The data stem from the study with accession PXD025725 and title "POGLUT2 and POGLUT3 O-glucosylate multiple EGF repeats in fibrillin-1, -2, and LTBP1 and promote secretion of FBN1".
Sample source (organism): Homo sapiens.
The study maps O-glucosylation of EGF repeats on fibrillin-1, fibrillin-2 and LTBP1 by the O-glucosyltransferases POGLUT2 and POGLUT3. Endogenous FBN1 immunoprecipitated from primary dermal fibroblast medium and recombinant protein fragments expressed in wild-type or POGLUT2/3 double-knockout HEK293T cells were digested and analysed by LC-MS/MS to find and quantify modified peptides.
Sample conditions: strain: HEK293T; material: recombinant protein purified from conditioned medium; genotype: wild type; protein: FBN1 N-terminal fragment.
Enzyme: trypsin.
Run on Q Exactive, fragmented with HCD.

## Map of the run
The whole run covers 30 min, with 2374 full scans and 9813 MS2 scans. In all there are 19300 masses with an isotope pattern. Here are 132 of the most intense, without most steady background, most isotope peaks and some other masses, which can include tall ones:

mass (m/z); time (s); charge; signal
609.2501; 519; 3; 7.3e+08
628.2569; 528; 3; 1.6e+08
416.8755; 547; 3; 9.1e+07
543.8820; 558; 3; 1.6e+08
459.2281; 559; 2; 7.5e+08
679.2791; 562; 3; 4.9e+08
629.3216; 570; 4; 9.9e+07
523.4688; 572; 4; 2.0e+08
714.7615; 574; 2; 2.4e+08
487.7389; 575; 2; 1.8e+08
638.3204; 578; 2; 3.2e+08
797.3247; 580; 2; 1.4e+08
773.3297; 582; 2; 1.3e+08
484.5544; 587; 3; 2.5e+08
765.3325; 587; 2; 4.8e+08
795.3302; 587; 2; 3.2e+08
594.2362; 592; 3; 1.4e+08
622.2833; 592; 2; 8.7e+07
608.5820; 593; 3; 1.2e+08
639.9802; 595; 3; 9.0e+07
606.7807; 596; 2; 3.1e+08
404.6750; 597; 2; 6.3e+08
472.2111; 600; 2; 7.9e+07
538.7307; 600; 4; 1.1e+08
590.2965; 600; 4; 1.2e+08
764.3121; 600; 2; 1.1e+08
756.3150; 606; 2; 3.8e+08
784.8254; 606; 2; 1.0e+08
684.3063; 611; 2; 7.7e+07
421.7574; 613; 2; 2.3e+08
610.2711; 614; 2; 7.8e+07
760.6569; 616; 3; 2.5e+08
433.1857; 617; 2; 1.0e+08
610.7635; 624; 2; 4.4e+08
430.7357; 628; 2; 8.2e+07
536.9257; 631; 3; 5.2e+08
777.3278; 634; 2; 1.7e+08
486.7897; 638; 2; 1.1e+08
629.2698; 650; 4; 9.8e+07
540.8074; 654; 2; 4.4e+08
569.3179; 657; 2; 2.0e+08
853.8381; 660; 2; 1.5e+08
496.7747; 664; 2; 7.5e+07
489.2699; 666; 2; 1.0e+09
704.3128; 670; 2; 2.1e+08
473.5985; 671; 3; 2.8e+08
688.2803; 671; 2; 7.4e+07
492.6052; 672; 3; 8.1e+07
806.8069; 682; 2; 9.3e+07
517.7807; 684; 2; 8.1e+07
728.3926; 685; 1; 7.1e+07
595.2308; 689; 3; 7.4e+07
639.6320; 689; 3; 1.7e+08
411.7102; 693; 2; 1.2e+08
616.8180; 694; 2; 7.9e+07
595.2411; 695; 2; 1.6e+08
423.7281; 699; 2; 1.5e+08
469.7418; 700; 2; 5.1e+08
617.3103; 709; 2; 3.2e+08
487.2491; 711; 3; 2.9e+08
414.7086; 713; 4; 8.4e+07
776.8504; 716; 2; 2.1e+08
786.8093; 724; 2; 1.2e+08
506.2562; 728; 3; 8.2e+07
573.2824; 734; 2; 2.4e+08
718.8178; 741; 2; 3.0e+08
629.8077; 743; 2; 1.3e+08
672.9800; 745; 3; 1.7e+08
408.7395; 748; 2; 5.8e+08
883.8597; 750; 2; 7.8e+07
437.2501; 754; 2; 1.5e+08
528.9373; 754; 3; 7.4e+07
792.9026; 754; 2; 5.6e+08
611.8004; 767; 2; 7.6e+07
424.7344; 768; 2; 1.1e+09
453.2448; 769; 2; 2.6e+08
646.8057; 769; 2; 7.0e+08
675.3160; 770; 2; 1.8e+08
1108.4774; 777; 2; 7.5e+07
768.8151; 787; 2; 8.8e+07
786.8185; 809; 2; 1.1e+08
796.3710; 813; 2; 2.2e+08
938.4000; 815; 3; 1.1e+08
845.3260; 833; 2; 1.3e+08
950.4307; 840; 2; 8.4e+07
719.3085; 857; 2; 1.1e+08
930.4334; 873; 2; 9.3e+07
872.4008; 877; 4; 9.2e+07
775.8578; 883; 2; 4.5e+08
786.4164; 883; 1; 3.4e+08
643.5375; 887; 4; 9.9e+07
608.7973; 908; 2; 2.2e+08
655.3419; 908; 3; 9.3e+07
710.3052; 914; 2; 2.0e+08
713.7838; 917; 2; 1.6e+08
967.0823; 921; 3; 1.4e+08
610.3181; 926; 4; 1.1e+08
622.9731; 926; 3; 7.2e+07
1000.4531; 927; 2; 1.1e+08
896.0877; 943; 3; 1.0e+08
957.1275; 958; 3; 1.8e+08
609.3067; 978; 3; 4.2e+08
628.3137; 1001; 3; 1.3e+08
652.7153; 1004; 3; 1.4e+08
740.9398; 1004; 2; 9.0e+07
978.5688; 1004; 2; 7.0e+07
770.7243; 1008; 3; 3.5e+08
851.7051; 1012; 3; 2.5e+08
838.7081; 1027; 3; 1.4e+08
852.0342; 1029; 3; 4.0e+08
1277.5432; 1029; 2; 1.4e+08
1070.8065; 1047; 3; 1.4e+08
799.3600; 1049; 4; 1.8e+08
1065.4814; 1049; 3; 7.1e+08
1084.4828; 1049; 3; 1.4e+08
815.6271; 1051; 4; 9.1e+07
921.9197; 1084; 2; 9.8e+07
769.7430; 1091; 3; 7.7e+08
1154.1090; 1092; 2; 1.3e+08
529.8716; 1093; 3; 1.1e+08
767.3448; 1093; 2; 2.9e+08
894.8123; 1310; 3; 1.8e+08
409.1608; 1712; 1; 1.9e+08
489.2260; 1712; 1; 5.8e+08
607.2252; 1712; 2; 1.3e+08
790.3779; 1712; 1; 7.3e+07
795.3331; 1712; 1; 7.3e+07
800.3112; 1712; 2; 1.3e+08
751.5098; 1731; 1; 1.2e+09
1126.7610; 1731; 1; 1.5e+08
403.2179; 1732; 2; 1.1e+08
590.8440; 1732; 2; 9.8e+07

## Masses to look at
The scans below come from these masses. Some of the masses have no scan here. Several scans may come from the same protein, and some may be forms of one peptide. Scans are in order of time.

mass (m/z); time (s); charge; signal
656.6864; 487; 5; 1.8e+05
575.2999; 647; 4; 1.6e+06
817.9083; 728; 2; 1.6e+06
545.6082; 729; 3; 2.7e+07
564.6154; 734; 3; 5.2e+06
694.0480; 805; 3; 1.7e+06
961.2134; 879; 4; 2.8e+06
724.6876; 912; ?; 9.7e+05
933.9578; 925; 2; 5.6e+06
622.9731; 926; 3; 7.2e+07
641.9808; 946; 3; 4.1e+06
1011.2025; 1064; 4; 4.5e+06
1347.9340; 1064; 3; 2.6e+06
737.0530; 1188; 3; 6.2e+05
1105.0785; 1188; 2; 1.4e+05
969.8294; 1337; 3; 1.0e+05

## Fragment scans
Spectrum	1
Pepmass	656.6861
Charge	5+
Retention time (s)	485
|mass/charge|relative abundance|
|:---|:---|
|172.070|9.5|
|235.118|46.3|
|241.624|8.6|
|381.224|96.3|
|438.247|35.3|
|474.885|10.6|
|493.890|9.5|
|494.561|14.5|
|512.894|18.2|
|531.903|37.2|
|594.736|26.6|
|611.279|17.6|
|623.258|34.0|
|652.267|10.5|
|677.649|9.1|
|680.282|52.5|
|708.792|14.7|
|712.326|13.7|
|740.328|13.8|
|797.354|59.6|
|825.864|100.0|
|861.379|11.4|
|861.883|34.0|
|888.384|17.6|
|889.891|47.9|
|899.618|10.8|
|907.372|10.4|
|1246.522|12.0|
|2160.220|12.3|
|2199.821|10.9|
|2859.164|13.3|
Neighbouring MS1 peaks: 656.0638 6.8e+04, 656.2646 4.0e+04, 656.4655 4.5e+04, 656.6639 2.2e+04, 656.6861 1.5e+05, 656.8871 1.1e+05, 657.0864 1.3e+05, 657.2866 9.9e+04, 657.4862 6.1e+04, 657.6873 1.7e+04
Peak annotations: 381.224 y3 +PHK, 611.279 y5 +DD, 888.384 y7 +NY, 623.258 y12++, 680.282 y14++ +GG, 474.885 b15+++, 740.328 b16++ +G, 493.890 b16+++, 512.894 b17+++ +G, 797.354 b18++ +G, 531.903 b18+++, 825.864 b19++ +G, 861.379 b20++ +A, 889.891 b21++ +G, 172.070 internal GGG, 235.118 internal PH
Candidate sequences:
1. [Carbamidomethyl]-LKTDNAGDQHGGGGGGGGGAGAAGGGGGGENYDDPHK: unlikely
2. LKTDNAGDQH[Carbamidomethyl]GGGGGGGGGAGAAGGGGGGENYDDPHK: unlikely
Source protein: Heterogeneous nuclear ribonucleoprotein L (HNRNPL, P14866), if the peptide is right

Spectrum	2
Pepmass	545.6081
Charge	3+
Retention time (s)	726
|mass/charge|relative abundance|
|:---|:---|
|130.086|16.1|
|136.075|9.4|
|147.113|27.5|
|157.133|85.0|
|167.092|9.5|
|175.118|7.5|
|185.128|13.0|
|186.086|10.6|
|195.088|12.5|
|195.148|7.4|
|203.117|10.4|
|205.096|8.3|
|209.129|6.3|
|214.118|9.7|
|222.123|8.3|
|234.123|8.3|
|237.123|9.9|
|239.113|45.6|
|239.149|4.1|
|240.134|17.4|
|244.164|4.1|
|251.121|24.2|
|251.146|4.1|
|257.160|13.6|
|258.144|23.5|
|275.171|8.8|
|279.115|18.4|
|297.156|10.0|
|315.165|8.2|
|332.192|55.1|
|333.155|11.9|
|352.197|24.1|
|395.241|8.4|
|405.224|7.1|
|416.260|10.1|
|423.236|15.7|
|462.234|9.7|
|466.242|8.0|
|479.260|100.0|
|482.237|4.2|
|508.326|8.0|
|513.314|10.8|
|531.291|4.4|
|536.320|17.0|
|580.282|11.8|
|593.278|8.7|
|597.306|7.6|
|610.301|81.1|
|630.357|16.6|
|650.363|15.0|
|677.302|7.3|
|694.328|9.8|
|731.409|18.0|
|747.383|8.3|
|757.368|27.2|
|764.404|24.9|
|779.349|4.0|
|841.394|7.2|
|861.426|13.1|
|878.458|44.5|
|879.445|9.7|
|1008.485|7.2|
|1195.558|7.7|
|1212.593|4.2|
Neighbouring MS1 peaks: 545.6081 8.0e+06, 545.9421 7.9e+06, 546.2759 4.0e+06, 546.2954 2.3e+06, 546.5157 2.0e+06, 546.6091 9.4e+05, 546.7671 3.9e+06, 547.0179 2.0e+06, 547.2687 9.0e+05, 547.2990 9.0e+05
Peak annotations: 147.113 y1 +K, 275.171 y2 +Q, 332.192 y3 +G, 479.260 y4 +F, 240.134 y4++, 610.301 y5 +M, 757.368 y6 +F, 1212.593 y10, 185.128 b2 +AI, 423.236 b4 +TH, 536.320 b5 +L, 650.363 b6 +N, 764.404 b7 +N, 878.458 b8 +N, 130.086 y1-NH3, 257.160 y2-H2O, 258.144 y2-NH3, 315.165 y3-NH3, 462.234 y4-NH3, 593.278 y5-NH3, 1195.558 y10-NH3, 405.224 b4-H2O, 203.117 b4-H2O++, 747.383 b7-NH3, 861.426 b8-NH3, 1008.485 b9-NH3, 157.133 a2, 395.241 a4, 508.326 a5, 186.086 internal GQ, 205.096 internal FG, 239.113 internal TH, 251.121 internal FM-CO, 279.115 internal FM, 333.155 internal FGQ, 352.197 internal ITH, 466.242 internal THLN
Candidate sequences:
1. AITHLNNNFMFGQK: confident
Source protein: Heterogeneous nuclear ribonucleoprotein L (HNRNPL, P14866)

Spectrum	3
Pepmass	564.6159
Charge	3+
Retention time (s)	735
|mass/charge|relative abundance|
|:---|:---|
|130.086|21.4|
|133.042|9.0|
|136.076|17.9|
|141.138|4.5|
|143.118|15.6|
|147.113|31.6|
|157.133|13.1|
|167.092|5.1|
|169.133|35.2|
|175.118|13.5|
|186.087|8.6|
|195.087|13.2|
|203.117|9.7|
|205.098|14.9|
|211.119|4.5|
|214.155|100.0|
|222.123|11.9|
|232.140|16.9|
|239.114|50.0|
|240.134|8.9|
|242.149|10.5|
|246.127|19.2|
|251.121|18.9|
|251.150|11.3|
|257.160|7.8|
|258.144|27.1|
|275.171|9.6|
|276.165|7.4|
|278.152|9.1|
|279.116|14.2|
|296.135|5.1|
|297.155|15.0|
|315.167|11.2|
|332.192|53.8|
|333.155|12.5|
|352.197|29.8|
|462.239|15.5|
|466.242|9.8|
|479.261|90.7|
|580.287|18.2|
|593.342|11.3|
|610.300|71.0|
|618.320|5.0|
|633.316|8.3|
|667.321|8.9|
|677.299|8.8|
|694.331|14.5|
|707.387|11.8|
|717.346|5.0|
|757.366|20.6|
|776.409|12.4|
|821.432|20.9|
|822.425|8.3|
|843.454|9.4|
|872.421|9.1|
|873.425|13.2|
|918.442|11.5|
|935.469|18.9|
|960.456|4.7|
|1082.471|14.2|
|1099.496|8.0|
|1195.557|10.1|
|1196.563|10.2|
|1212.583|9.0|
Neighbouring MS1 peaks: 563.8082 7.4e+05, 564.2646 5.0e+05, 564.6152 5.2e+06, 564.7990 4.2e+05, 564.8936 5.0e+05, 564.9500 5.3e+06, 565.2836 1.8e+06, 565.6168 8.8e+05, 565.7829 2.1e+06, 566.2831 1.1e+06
Relative to scan 2, this peptide measures about 57.02 Da heavier. Shared peaks include that scan's y1, y2, y3, y4, y4++, y5, y6 and y10. Shifted by that mass: scan 2's b2 to 242.149, b5 to 593.342, b6 to 707.387, b7 to 821.432, b8 to 935.469.
Peak annotations: 147.113 y1 +K, 275.171 y2 +Q, 332.192 y3 +G, 479.261 y4 +F, 240.134 y4++, 610.300 y5 +M, 757.366 y6 +F, 1099.496 y9 +NNN, 1212.583 y10 +L, 242.149 b2 +[Carbamidomethyl]-AI, 593.342 b5 +THL, 707.387 b6 +N, 821.432 b7 +N, 935.469 b8 +N, 130.086 y1-NH3, 257.160 y2-H2O, 258.144 y2-NH3, 315.167 y3-NH3, 1082.471 y9-NH3, 918.442 b8-NH3, 1195.557 b10-H2O, 214.155 a2, 186.087 internal GQ, 205.098 internal FG, 211.119 internal TH-CO, 239.114 internal TH, 251.121 internal FM-CO, 251.150 internal HL, 279.116 internal FM, 333.155 internal FGQ, 352.197 internal ITH, 466.242 internal THLN, 1196.563 b10-H2O iso1
Candidate sequences:
1. [Carbamidomethyl]-AITHLNNNFMFGQK: possible
2. AITH[Carbamidomethyl]LNNNFMFGQK: unlikely
Source protein: Heterogeneous nuclear ribonucleoprotein L (HNRNPL, P14866), if the peptide is right

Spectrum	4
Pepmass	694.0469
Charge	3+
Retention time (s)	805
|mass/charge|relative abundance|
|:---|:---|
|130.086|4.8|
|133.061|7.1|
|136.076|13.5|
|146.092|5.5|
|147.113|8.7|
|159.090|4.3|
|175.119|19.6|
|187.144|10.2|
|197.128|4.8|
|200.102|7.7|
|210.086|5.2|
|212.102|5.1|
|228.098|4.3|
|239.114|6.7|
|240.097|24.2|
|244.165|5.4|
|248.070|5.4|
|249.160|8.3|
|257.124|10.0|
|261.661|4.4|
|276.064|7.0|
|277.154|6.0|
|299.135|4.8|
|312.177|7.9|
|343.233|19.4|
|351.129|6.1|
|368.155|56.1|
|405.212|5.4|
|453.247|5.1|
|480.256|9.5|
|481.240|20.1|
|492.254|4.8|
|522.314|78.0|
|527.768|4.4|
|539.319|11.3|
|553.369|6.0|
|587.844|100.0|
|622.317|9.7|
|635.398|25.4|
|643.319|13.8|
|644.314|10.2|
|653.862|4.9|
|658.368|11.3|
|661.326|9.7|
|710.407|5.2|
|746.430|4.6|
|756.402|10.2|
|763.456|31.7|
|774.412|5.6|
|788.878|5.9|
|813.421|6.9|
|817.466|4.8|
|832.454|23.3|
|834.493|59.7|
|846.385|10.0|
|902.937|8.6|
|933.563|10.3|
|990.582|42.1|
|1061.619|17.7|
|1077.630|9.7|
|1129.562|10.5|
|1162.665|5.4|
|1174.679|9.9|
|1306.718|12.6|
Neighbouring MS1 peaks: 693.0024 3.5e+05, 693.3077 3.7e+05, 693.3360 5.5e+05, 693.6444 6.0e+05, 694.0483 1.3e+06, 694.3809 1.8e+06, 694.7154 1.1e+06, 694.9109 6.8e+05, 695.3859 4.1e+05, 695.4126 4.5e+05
Peak annotations: 175.119 y1 +R, 312.177 y2 +H, 522.314 y4 +PL, 261.661 y4++, 635.398 y5 +L, 763.456 y6 +Q, 834.493 y7 +A, 933.563 y8 +V, 990.582 y9 +G, 1061.619 y10 +A, 1162.665 y11 +T, 1306.718 y13 +GS, 653.862 y13++, 710.407 y14++ +I, 257.124 b2 +QQ, 661.326 b5 +QLY, 774.412 b6 +I, 746.430 y6-NH3, 817.466 y7-NH3, 239.114 b2-H2O, 240.097 b2-NH3, 368.155 b3-NH3, 480.256 b4-H2O, 481.240 b4-NH3, 643.319 b5-H2O, 756.402 b6-H2O, 813.421 b7-H2O, 1129.562 b11-H2O, 200.102 internal AQ, 249.160 internal LY-CO, 277.154 internal LY, 405.212 internal QLY, 136.076 Y immonium
Candidate sequences:
1. QQQLYIGSTAGVAQLPLHR: confident
Source protein: Semaphorin-3A (SEMA3A, Q14563)
Likely interfering peptide: TIPPEANIPIPVK [z=2] - 147.113 y1, 343.233 y3, 553.369 y5, 1077.630 y10, 1174.679 y11

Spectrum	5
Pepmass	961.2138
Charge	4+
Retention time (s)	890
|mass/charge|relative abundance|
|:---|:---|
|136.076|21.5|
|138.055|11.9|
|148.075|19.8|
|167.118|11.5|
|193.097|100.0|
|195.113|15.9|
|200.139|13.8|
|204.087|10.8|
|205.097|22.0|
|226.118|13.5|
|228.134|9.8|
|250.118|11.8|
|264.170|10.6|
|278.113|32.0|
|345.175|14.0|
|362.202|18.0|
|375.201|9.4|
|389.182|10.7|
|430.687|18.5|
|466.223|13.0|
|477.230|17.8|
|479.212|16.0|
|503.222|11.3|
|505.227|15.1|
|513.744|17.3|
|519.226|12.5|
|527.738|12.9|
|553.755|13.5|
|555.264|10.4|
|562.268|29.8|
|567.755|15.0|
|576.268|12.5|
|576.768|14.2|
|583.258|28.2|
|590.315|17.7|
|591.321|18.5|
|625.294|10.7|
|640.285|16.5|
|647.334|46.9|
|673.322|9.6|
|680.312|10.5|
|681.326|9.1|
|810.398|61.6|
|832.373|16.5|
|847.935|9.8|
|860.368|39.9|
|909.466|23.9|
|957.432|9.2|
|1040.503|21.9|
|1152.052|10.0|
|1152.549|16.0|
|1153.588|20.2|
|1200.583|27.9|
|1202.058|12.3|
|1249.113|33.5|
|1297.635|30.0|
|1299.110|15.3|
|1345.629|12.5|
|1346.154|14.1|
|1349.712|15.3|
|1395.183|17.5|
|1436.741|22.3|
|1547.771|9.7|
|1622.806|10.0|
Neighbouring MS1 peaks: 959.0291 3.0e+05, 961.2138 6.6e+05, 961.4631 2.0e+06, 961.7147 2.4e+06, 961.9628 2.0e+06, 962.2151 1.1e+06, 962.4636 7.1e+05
Peak annotations: 362.202 y3 +QSK, 477.230 y4 +D, 590.315 y5 +L, 647.334 y6 +G, 810.398 y7 +Y, 909.466 y8 +V, 1040.503 y9 +M, 1153.588 y10 +L, 1349.712 y12 +PV, 1436.741 y13 +S, 1622.806 y15 +AD, 1152.052 y21++, 1200.583 y22++ +P, 1249.113 y23++ +P, 1297.635 y24++ +P, 1346.154 y25++ +P, 278.113 b2 +[Carbamidomethyl]-YG, 503.222 b4 +PQ, 860.368 b7 +YGH, 430.687 b7++, 957.432 b8 +P, 479.212 b8++, 527.738 b9++ +P, 576.268 b10++ +P, 1345.629 b12 +PP, 673.322 b12++, 345.175 y3-NH3, 519.226 b9-NH3++, 567.755 b10-NH3++, 193.097 a1, 250.118 a2, 832.373 a7, 167.118 internal PP-CO, 195.113 internal PP, 226.118 internal PQ, 389.182 internal PQY, 583.258 internal PQYGH, 680.312 internal PQYGHP, 681.326 internal PPPPEY, 136.076 Y immonium, 576.768 b10++ iso1, 1152.549 y21++ iso1
Candidate sequences:
1. [Carbamidomethyl]-YGPQYGHPPPPPPPPEYGPHADSPVLMVYGLDQSK: likely
Source protein: Heterogeneous nuclear ribonucleoprotein L (HNRNPL, P14866), if the peptide is right

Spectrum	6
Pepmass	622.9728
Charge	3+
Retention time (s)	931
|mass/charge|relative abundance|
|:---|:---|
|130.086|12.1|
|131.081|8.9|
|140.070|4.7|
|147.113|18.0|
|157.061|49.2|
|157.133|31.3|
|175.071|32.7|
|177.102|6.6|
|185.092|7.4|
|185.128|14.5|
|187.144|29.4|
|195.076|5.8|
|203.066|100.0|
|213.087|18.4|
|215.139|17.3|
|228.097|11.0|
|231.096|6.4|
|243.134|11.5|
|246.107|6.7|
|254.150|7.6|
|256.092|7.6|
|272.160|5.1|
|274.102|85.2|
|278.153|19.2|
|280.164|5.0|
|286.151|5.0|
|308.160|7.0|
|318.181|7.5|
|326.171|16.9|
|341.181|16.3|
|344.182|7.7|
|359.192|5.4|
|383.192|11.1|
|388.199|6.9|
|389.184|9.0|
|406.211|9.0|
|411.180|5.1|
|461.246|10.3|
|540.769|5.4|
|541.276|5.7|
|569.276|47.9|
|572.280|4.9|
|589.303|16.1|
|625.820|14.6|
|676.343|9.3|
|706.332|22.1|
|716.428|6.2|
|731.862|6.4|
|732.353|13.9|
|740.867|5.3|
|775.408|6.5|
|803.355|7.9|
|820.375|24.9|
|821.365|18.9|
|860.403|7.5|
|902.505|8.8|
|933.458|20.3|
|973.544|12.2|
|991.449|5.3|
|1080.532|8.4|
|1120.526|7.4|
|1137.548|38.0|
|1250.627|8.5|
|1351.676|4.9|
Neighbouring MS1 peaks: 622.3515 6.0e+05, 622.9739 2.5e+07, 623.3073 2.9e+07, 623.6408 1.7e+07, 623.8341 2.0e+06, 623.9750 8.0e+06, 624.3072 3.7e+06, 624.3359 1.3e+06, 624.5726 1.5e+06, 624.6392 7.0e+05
Peak annotations: 147.113 y1 +K, 278.153 y2 +M, 406.211 y3 +Q, 569.276 y4 +Y, 706.332 y5 +H, 820.375 y6 +N, 933.458 y7 +L, 1080.532 y8 +F, 540.769 y8++, 1137.548 y9 +G, 1250.627 y10 +L, 625.820 y10++, 1351.676 y11 +T, 676.343 y11++, 740.867 y12++ +E, 203.066 b2 +SD, 274.102 b3 +A, 130.086 y1-NH3, 388.199 y3-H2O, 389.184 y3-NH3, 803.355 y6-NH3, 1120.526 y9-NH3, 731.862 y12-H2O++, 732.353 y12-NH3++, 256.092 b3-H2O, 175.071 a2, 246.107 a3, 157.133 internal AL-CO, 185.128 internal AL, 187.144 internal TL-CO, 213.087 internal ET-H2O, 215.139 internal TL, 231.096 internal ET, 243.134 internal LE, 254.150 internal TLG-H2O, 272.160 internal TLG, 318.181 internal LGF, 326.171 internal LET-H2O, 344.182 internal LET, 541.276 y8++ iso1
Candidate sequences:
1. SDALETLGFLNHYQMK: confident
Source protein: Heterogeneous nuclear ribonucleoprotein L (HNRNPL, P14866)

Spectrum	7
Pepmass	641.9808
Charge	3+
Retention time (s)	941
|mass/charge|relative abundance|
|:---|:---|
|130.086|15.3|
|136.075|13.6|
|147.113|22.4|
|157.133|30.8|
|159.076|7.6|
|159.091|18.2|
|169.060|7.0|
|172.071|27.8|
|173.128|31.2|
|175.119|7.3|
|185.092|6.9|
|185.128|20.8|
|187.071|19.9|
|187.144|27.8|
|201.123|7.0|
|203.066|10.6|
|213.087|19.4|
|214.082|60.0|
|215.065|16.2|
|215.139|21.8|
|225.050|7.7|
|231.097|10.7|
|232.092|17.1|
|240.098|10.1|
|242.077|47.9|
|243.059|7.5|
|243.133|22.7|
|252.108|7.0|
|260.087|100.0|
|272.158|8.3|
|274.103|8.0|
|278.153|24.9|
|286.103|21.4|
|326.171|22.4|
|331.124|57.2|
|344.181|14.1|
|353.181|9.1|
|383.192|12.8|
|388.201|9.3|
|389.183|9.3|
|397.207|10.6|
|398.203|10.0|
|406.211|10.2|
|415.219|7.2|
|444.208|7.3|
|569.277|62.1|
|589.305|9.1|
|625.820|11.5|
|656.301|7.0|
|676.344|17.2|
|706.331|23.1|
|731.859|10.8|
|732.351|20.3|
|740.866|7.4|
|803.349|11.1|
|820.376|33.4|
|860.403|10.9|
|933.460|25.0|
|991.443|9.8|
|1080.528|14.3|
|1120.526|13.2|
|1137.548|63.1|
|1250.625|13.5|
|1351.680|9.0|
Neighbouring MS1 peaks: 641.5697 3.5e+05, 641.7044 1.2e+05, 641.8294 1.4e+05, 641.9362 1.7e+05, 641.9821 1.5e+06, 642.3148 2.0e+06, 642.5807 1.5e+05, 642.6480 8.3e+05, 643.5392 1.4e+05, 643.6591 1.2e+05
Against scan 6, this peptide measures about 57.02 Da heavier. The peaks in common include that scan's y7, y8, y9, y10, y10++, y11, y11++ and y12++. Shifted by that mass: scan 6's b2 to 260.087, b3 to 331.124.
Peak annotations: 147.113 y1 +K, 278.153 y2 +M, 406.211 y3 +Q, 569.277 y4 +Y, 706.331 y5 +H, 820.376 y6 +N, 933.460 y7 +L, 1080.528 y8 +F, 1137.548 y9 +G, 1250.625 y10 +L, 625.820 y10++, 1351.680 y11 +T, 676.344 y11++, 740.866 y12++ +E, 260.087 b2 +[Carbamidomethyl]-SD, 331.124 b3 +A, 444.208 b4 +L, 130.086 y1-NH3, 388.201 y3-H2O, 389.183 y3-NH3, 803.349 y6-NH3, 1120.526 y9-NH3, 731.859 y12-H2O++, 732.351 y12-NH3++, 242.077 b2-H2O, 232.092 a2, 157.133 internal AL-CO, 159.076 internal DA-CO, 185.128 internal AL, 187.071 internal DA, 187.144 internal TL-CO, 213.087 internal ET-H2O, 215.139 internal TL, 231.097 internal ET, 243.133 internal LE, 252.108 internal NH, 272.158 internal TLG, 326.171 internal LET-H2O, 344.181 internal LET, 415.219 internal ALET, 136.075 Y immonium
Candidate sequences:
1. [Carbamidomethyl]-SDALETLGFLNHYQMK: likely
Source protein: Heterogeneous nuclear ribonucleoprotein L (HNRNPL, P14866), if the peptide is right

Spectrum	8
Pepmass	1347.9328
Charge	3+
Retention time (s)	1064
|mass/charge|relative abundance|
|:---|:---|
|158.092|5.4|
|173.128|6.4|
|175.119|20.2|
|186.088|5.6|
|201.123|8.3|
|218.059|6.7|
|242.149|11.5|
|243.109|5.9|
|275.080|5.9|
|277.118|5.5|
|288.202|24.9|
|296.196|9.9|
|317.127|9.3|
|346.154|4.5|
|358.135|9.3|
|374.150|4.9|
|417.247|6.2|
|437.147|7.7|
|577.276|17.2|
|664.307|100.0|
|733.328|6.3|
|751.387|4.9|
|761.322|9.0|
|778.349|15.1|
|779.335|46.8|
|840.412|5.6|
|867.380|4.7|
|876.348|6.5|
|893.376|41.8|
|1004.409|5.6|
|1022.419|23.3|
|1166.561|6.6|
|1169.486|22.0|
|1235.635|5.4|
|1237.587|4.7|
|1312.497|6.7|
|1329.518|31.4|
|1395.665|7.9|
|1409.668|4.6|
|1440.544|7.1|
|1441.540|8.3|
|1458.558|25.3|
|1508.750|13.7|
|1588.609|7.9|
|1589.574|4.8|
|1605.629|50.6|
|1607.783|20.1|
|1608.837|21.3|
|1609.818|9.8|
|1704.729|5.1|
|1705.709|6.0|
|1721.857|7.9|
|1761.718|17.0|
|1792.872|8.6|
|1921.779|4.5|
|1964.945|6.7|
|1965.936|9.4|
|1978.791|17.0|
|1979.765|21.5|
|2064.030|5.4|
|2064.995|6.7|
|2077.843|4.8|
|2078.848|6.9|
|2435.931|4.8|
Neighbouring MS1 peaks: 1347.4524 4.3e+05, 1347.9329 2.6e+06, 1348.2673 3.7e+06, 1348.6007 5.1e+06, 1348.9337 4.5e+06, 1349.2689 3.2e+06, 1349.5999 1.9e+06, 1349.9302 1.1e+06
Peak annotations: 175.119 y1 +R, 288.202 y2 +I, 417.247 y3 +E, 577.276 y4 +C[Carbamidomethyl], 664.307 y5 +S, 778.349 y6 +N, 893.376 y7 +N[Deamidated], 1022.419 y8 +E, 1169.486 y9 +F, 1329.518 y10 +C[Carbamidomethyl], 1458.558 y11 +E, 1605.629 y12 +F, 1761.718 y14 +GV, 2077.843 y17 +VGC[Carbamidomethyl], 201.123 b2 +LS, 1235.635 b11, 1395.665 b12 +C[Carbamidomethyl], 1508.750 b13 +L, 1721.857 b15 +VN, 1964.945 b18 +AGD, 2064.030 b19 +V, 158.092 y1-NH3, 761.322 y6-NH3, 876.348 y7-NH3, 1004.409 y8-H2O, 1312.497 y10-NH3, 1440.544 y11-H2O, 1441.540 y11-NH3, 1588.609 y12-NH3, 296.196 b3-H2O, 840.412 b8-NH3, 173.128 a2, 186.088 internal NA, 218.059 internal GC[Carbamidomethyl], 242.149 internal LQ, 243.109 internal QN, 275.080 internal GC[Carbamidomethyl]G, 277.118 internal FE, 317.127 internal VGC[Carbamidomethyl], 358.135 internal NAGD, 374.150 internal VGC[Carbamidomethyl]G, 437.147 internal FEC[Carbamidomethyl], 1965.936 b18 iso1, 2078.848 y17 iso1
Candidate sequences:
1. LSLQNTAEIQHC[Carbamidomethyl]LVNAGDVGC[Carbamidomethyl]GVFEC[Carbamidomethyl]FEN[Deamidated]NSC[Carbamidomethyl]EIR: likely
2. LSLQNTAEIQHC[Carbamidomethyl]LVNAGDVGC[Carbamidomethyl]GVFEC[Carbamidomethyl]FENN[Deamidated]SC[Carbamidomethyl]EIR: unlikely
Source protein: Stanniocalcin-2 (STC2, O76061)

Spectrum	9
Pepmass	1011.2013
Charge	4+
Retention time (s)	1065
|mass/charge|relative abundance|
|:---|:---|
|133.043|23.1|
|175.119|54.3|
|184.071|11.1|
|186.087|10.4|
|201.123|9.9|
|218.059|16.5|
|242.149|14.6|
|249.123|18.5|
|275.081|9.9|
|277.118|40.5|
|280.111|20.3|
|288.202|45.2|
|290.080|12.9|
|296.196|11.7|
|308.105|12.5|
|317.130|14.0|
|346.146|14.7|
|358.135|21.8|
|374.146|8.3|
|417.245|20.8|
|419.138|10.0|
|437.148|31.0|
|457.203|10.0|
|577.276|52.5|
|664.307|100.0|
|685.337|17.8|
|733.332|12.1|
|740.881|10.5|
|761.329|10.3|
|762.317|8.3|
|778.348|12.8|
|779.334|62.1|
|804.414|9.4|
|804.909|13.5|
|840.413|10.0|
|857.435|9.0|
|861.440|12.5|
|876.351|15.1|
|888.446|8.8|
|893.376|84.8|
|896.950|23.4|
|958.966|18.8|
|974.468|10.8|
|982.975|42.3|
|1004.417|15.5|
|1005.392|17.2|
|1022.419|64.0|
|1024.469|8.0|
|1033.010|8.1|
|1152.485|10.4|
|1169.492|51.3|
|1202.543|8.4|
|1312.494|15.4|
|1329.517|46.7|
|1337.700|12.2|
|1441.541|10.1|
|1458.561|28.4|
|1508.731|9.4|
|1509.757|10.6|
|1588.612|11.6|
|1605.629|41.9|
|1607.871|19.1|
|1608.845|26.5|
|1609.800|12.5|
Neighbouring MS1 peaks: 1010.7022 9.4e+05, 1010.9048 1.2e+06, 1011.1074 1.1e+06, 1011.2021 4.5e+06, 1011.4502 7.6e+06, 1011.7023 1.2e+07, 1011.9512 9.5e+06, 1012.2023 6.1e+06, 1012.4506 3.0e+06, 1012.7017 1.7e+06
Peak annotations: 175.119 y1 +R, 288.202 y2 +I, 417.245 y3 +E, 577.276 y4 +C[Carbamidomethyl], 664.307 y5 +S, 779.334 y6 +N[Deamidated], 893.376 y7 +N, 1022.419 y8 +E, 1169.492 y9 +F, 1329.517 y10 +C[Carbamidomethyl], 1458.561 y11 +E, 1605.629 y12 +F, 201.123 b2 +LS, 857.435 b8, 804.414 b14++, 861.440 b15++ +N, 896.950 b16++ +A, 982.975 b18++ +GD, 761.329 y6-H2O, 876.351 y7-NH3, 1004.417 y8-H2O, 1005.392 y8-NH3, 1312.494 y10-NH3, 1441.541 y11-NH3, 1588.612 y12-NH3, 296.196 b3-H2O, 840.413 b8-NH3, 888.446 b16-NH3++, 974.468 b18-NH3++, 186.087 internal NA, 218.059 internal GC[Carbamidomethyl], 242.149 internal LQ, 249.123 internal FE-CO, 275.081 internal GC[Carbamidomethyl]G, 277.118 internal FE, 280.111 internal C[Carbamidomethyl]F-CO, 290.080 internal EC[Carbamidomethyl], 308.105 internal C[Carbamidomethyl]F, 317.130 internal VGC[Carbamidomethyl], 358.135 internal NAGD, 374.146 internal VGC[Carbamidomethyl]G, 419.138 internal FEC[Carbamidomethyl]-H2O, 437.148 internal FEC[Carbamidomethyl], 133.043 C(cam) immonium, 804.909 b14++ iso1
Candidate sequences:
1. LSLQNTAEIQHC[Carbamidomethyl]LVNAGDVGC[Carbamidomethyl]GVFEC[Carbamidomethyl]FENN[Deamidated]SC[Carbamidomethyl]EIR: likely
2. LSLQNTAEIQHC[Carbamidomethyl]LVNAGDVGC[Carbamidomethyl]GVFEC[Carbamidomethyl]FEN[Deamidated]NSC[Carbamidomethyl]EIR: unlikely
Source protein: Stanniocalcin-2 (STC2, O76061)

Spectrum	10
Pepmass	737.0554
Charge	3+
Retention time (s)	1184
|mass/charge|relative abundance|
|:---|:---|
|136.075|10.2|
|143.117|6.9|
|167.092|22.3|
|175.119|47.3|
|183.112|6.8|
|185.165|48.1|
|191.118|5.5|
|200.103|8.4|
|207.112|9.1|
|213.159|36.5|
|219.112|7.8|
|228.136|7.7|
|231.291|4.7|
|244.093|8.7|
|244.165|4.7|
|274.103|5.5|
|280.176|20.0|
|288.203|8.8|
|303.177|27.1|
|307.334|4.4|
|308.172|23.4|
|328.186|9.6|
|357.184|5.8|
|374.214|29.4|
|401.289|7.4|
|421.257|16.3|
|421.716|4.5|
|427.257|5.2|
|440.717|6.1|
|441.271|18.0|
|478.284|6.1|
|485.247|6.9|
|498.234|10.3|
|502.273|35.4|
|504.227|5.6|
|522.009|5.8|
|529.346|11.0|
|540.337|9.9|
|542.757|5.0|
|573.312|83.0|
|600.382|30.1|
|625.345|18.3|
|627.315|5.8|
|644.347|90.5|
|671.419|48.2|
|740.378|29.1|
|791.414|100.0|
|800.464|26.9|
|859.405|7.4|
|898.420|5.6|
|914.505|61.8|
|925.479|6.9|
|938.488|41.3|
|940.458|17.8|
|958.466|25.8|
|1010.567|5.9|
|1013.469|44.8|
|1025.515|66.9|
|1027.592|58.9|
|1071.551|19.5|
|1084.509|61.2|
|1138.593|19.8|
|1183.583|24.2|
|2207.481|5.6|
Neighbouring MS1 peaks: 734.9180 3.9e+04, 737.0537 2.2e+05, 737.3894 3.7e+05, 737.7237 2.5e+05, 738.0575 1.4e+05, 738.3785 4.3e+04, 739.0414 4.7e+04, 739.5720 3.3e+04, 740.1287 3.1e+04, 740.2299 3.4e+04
Peak annotations: 175.119 y1 +R, 303.177 y3 +GA, 374.214 y4 +A, 502.273 y5 +Q, 573.312 y6 +A, 644.347 y7 +A, 791.414 y8 +F, 938.488 y9 +F, 1025.515 y10 +S, 1138.593 y11 +L, 213.159 b2 +IV, 441.271 b4 +LD, 540.337 b5 +V, 958.466 b10, 1071.551 b11 +I, 357.184 y4-NH3, 485.247 y5-NH3, 627.315 y7-NH3, 940.458 b10-H2O, 185.165 a2, 191.118 internal FA-CO, 200.103 internal AQ, 219.112 internal FA, 328.186 internal VLD, 427.257 internal VLDV
Candidate sequences:
1. IVLDVGC[Carbamidomethyl]GSGILSFFAAQAGAR: confident
Source protein: Histone-arginine methyltransferase CARM1 (CARM1, Q86X55)

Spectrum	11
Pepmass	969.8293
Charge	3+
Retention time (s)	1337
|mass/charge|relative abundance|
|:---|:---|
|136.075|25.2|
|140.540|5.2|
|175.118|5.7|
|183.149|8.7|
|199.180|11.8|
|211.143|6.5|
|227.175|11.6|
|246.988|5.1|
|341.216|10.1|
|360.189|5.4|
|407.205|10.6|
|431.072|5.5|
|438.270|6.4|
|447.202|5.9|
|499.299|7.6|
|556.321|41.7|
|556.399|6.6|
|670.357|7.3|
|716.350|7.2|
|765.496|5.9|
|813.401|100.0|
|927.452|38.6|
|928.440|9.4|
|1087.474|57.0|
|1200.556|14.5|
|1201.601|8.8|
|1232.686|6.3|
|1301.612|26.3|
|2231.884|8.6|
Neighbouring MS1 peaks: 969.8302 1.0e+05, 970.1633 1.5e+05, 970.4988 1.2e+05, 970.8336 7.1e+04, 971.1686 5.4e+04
Peak annotations: 175.118 y1 +R, 499.299 y4 +PVQ, 556.321 y5 +G, 716.350 y6 +C[Carbamidomethyl], 813.401 y7 +P, 407.205 y7++, 927.452 y8 +N, 1087.474 y9 +C[Carbamidomethyl], 1200.556 y10 +I, 1301.612 y11 +T, 227.175 b2 +IL, 341.216 b3 +N, 438.270 b4 +P, 199.180 a2, 183.149 internal PI-CO, 211.143 internal PI, 136.075 Y immonium
Candidate sequences:
1. ILNPIYSITTDVLYTIC[Carbamidomethyl]NPC[Carbamidomethyl]GPVQR: confident
Source protein: Heterogeneous nuclear ribonucleoprotein L (HNRNPL, P14866)

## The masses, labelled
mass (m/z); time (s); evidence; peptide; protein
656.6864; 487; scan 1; [Carbamidomethyl]-LKTDNAGDQHGGGGGGGGGAGAAGGGGGGENYDDPHK (only a guess); HNRNPL, if the peptide is right
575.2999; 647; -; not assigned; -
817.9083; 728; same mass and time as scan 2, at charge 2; AITHLNNNFMFGQK; HNRNPL
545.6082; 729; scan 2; AITHLNNNFMFGQK; HNRNPL
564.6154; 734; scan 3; [Carbamidomethyl]-AITHLNNNFMFGQK (uncertain); HNRNPL, if the peptide is right
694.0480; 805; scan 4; QQQLYIGSTAGVAQLPLHR; SEMA3A
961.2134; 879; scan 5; [Carbamidomethyl]-YGPQYGHPPPPPPPPEYGPHADSPVLMVYGLDQSK (uncertain); HNRNPL, if the peptide is right
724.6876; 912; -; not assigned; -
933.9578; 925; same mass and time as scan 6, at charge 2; SDALETLGFLNHYQMK; HNRNPL
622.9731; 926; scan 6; SDALETLGFLNHYQMK; HNRNPL
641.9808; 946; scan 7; [Carbamidomethyl]-SDALETLGFLNHYQMK (uncertain); HNRNPL, if the peptide is right
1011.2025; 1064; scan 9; LSLQNTAEIQHC[Carbamidomethyl]LVNAGDVGC[Carbamidomethyl]GVFEC[Carbamidomethyl]FENN[Deamidated]SC[Carbamidomethyl]EIR (site uncertain); STC2
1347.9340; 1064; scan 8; LSLQNTAEIQHC[Carbamidomethyl]LVNAGDVGC[Carbamidomethyl]GVFEC[Carbamidomethyl]FEN[Deamidated]NSC[Carbamidomethyl]EIR (site uncertain); STC2
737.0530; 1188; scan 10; IVLDVGC[Carbamidomethyl]GSGILSFFAAQAGAR; CARM1
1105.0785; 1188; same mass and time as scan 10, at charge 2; IVLDVGC[Carbamidomethyl]GSGILSFFAAQAGAR; CARM1
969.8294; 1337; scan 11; ILNPIYSITTDVLYTIC[Carbamidomethyl]NPC[Carbamidomethyl]GPVQR; HNRNPL

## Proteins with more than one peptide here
- Scans 2, 6 and 11: 3 peptides of Heterogeneous nuclear ribonucleoprotein L (HNRNPL, P14866). These scans cover residues 199-223, 435-448 and 553-568 of its 589 residues. Scans 1, 3, 5 and 7 may belong here too.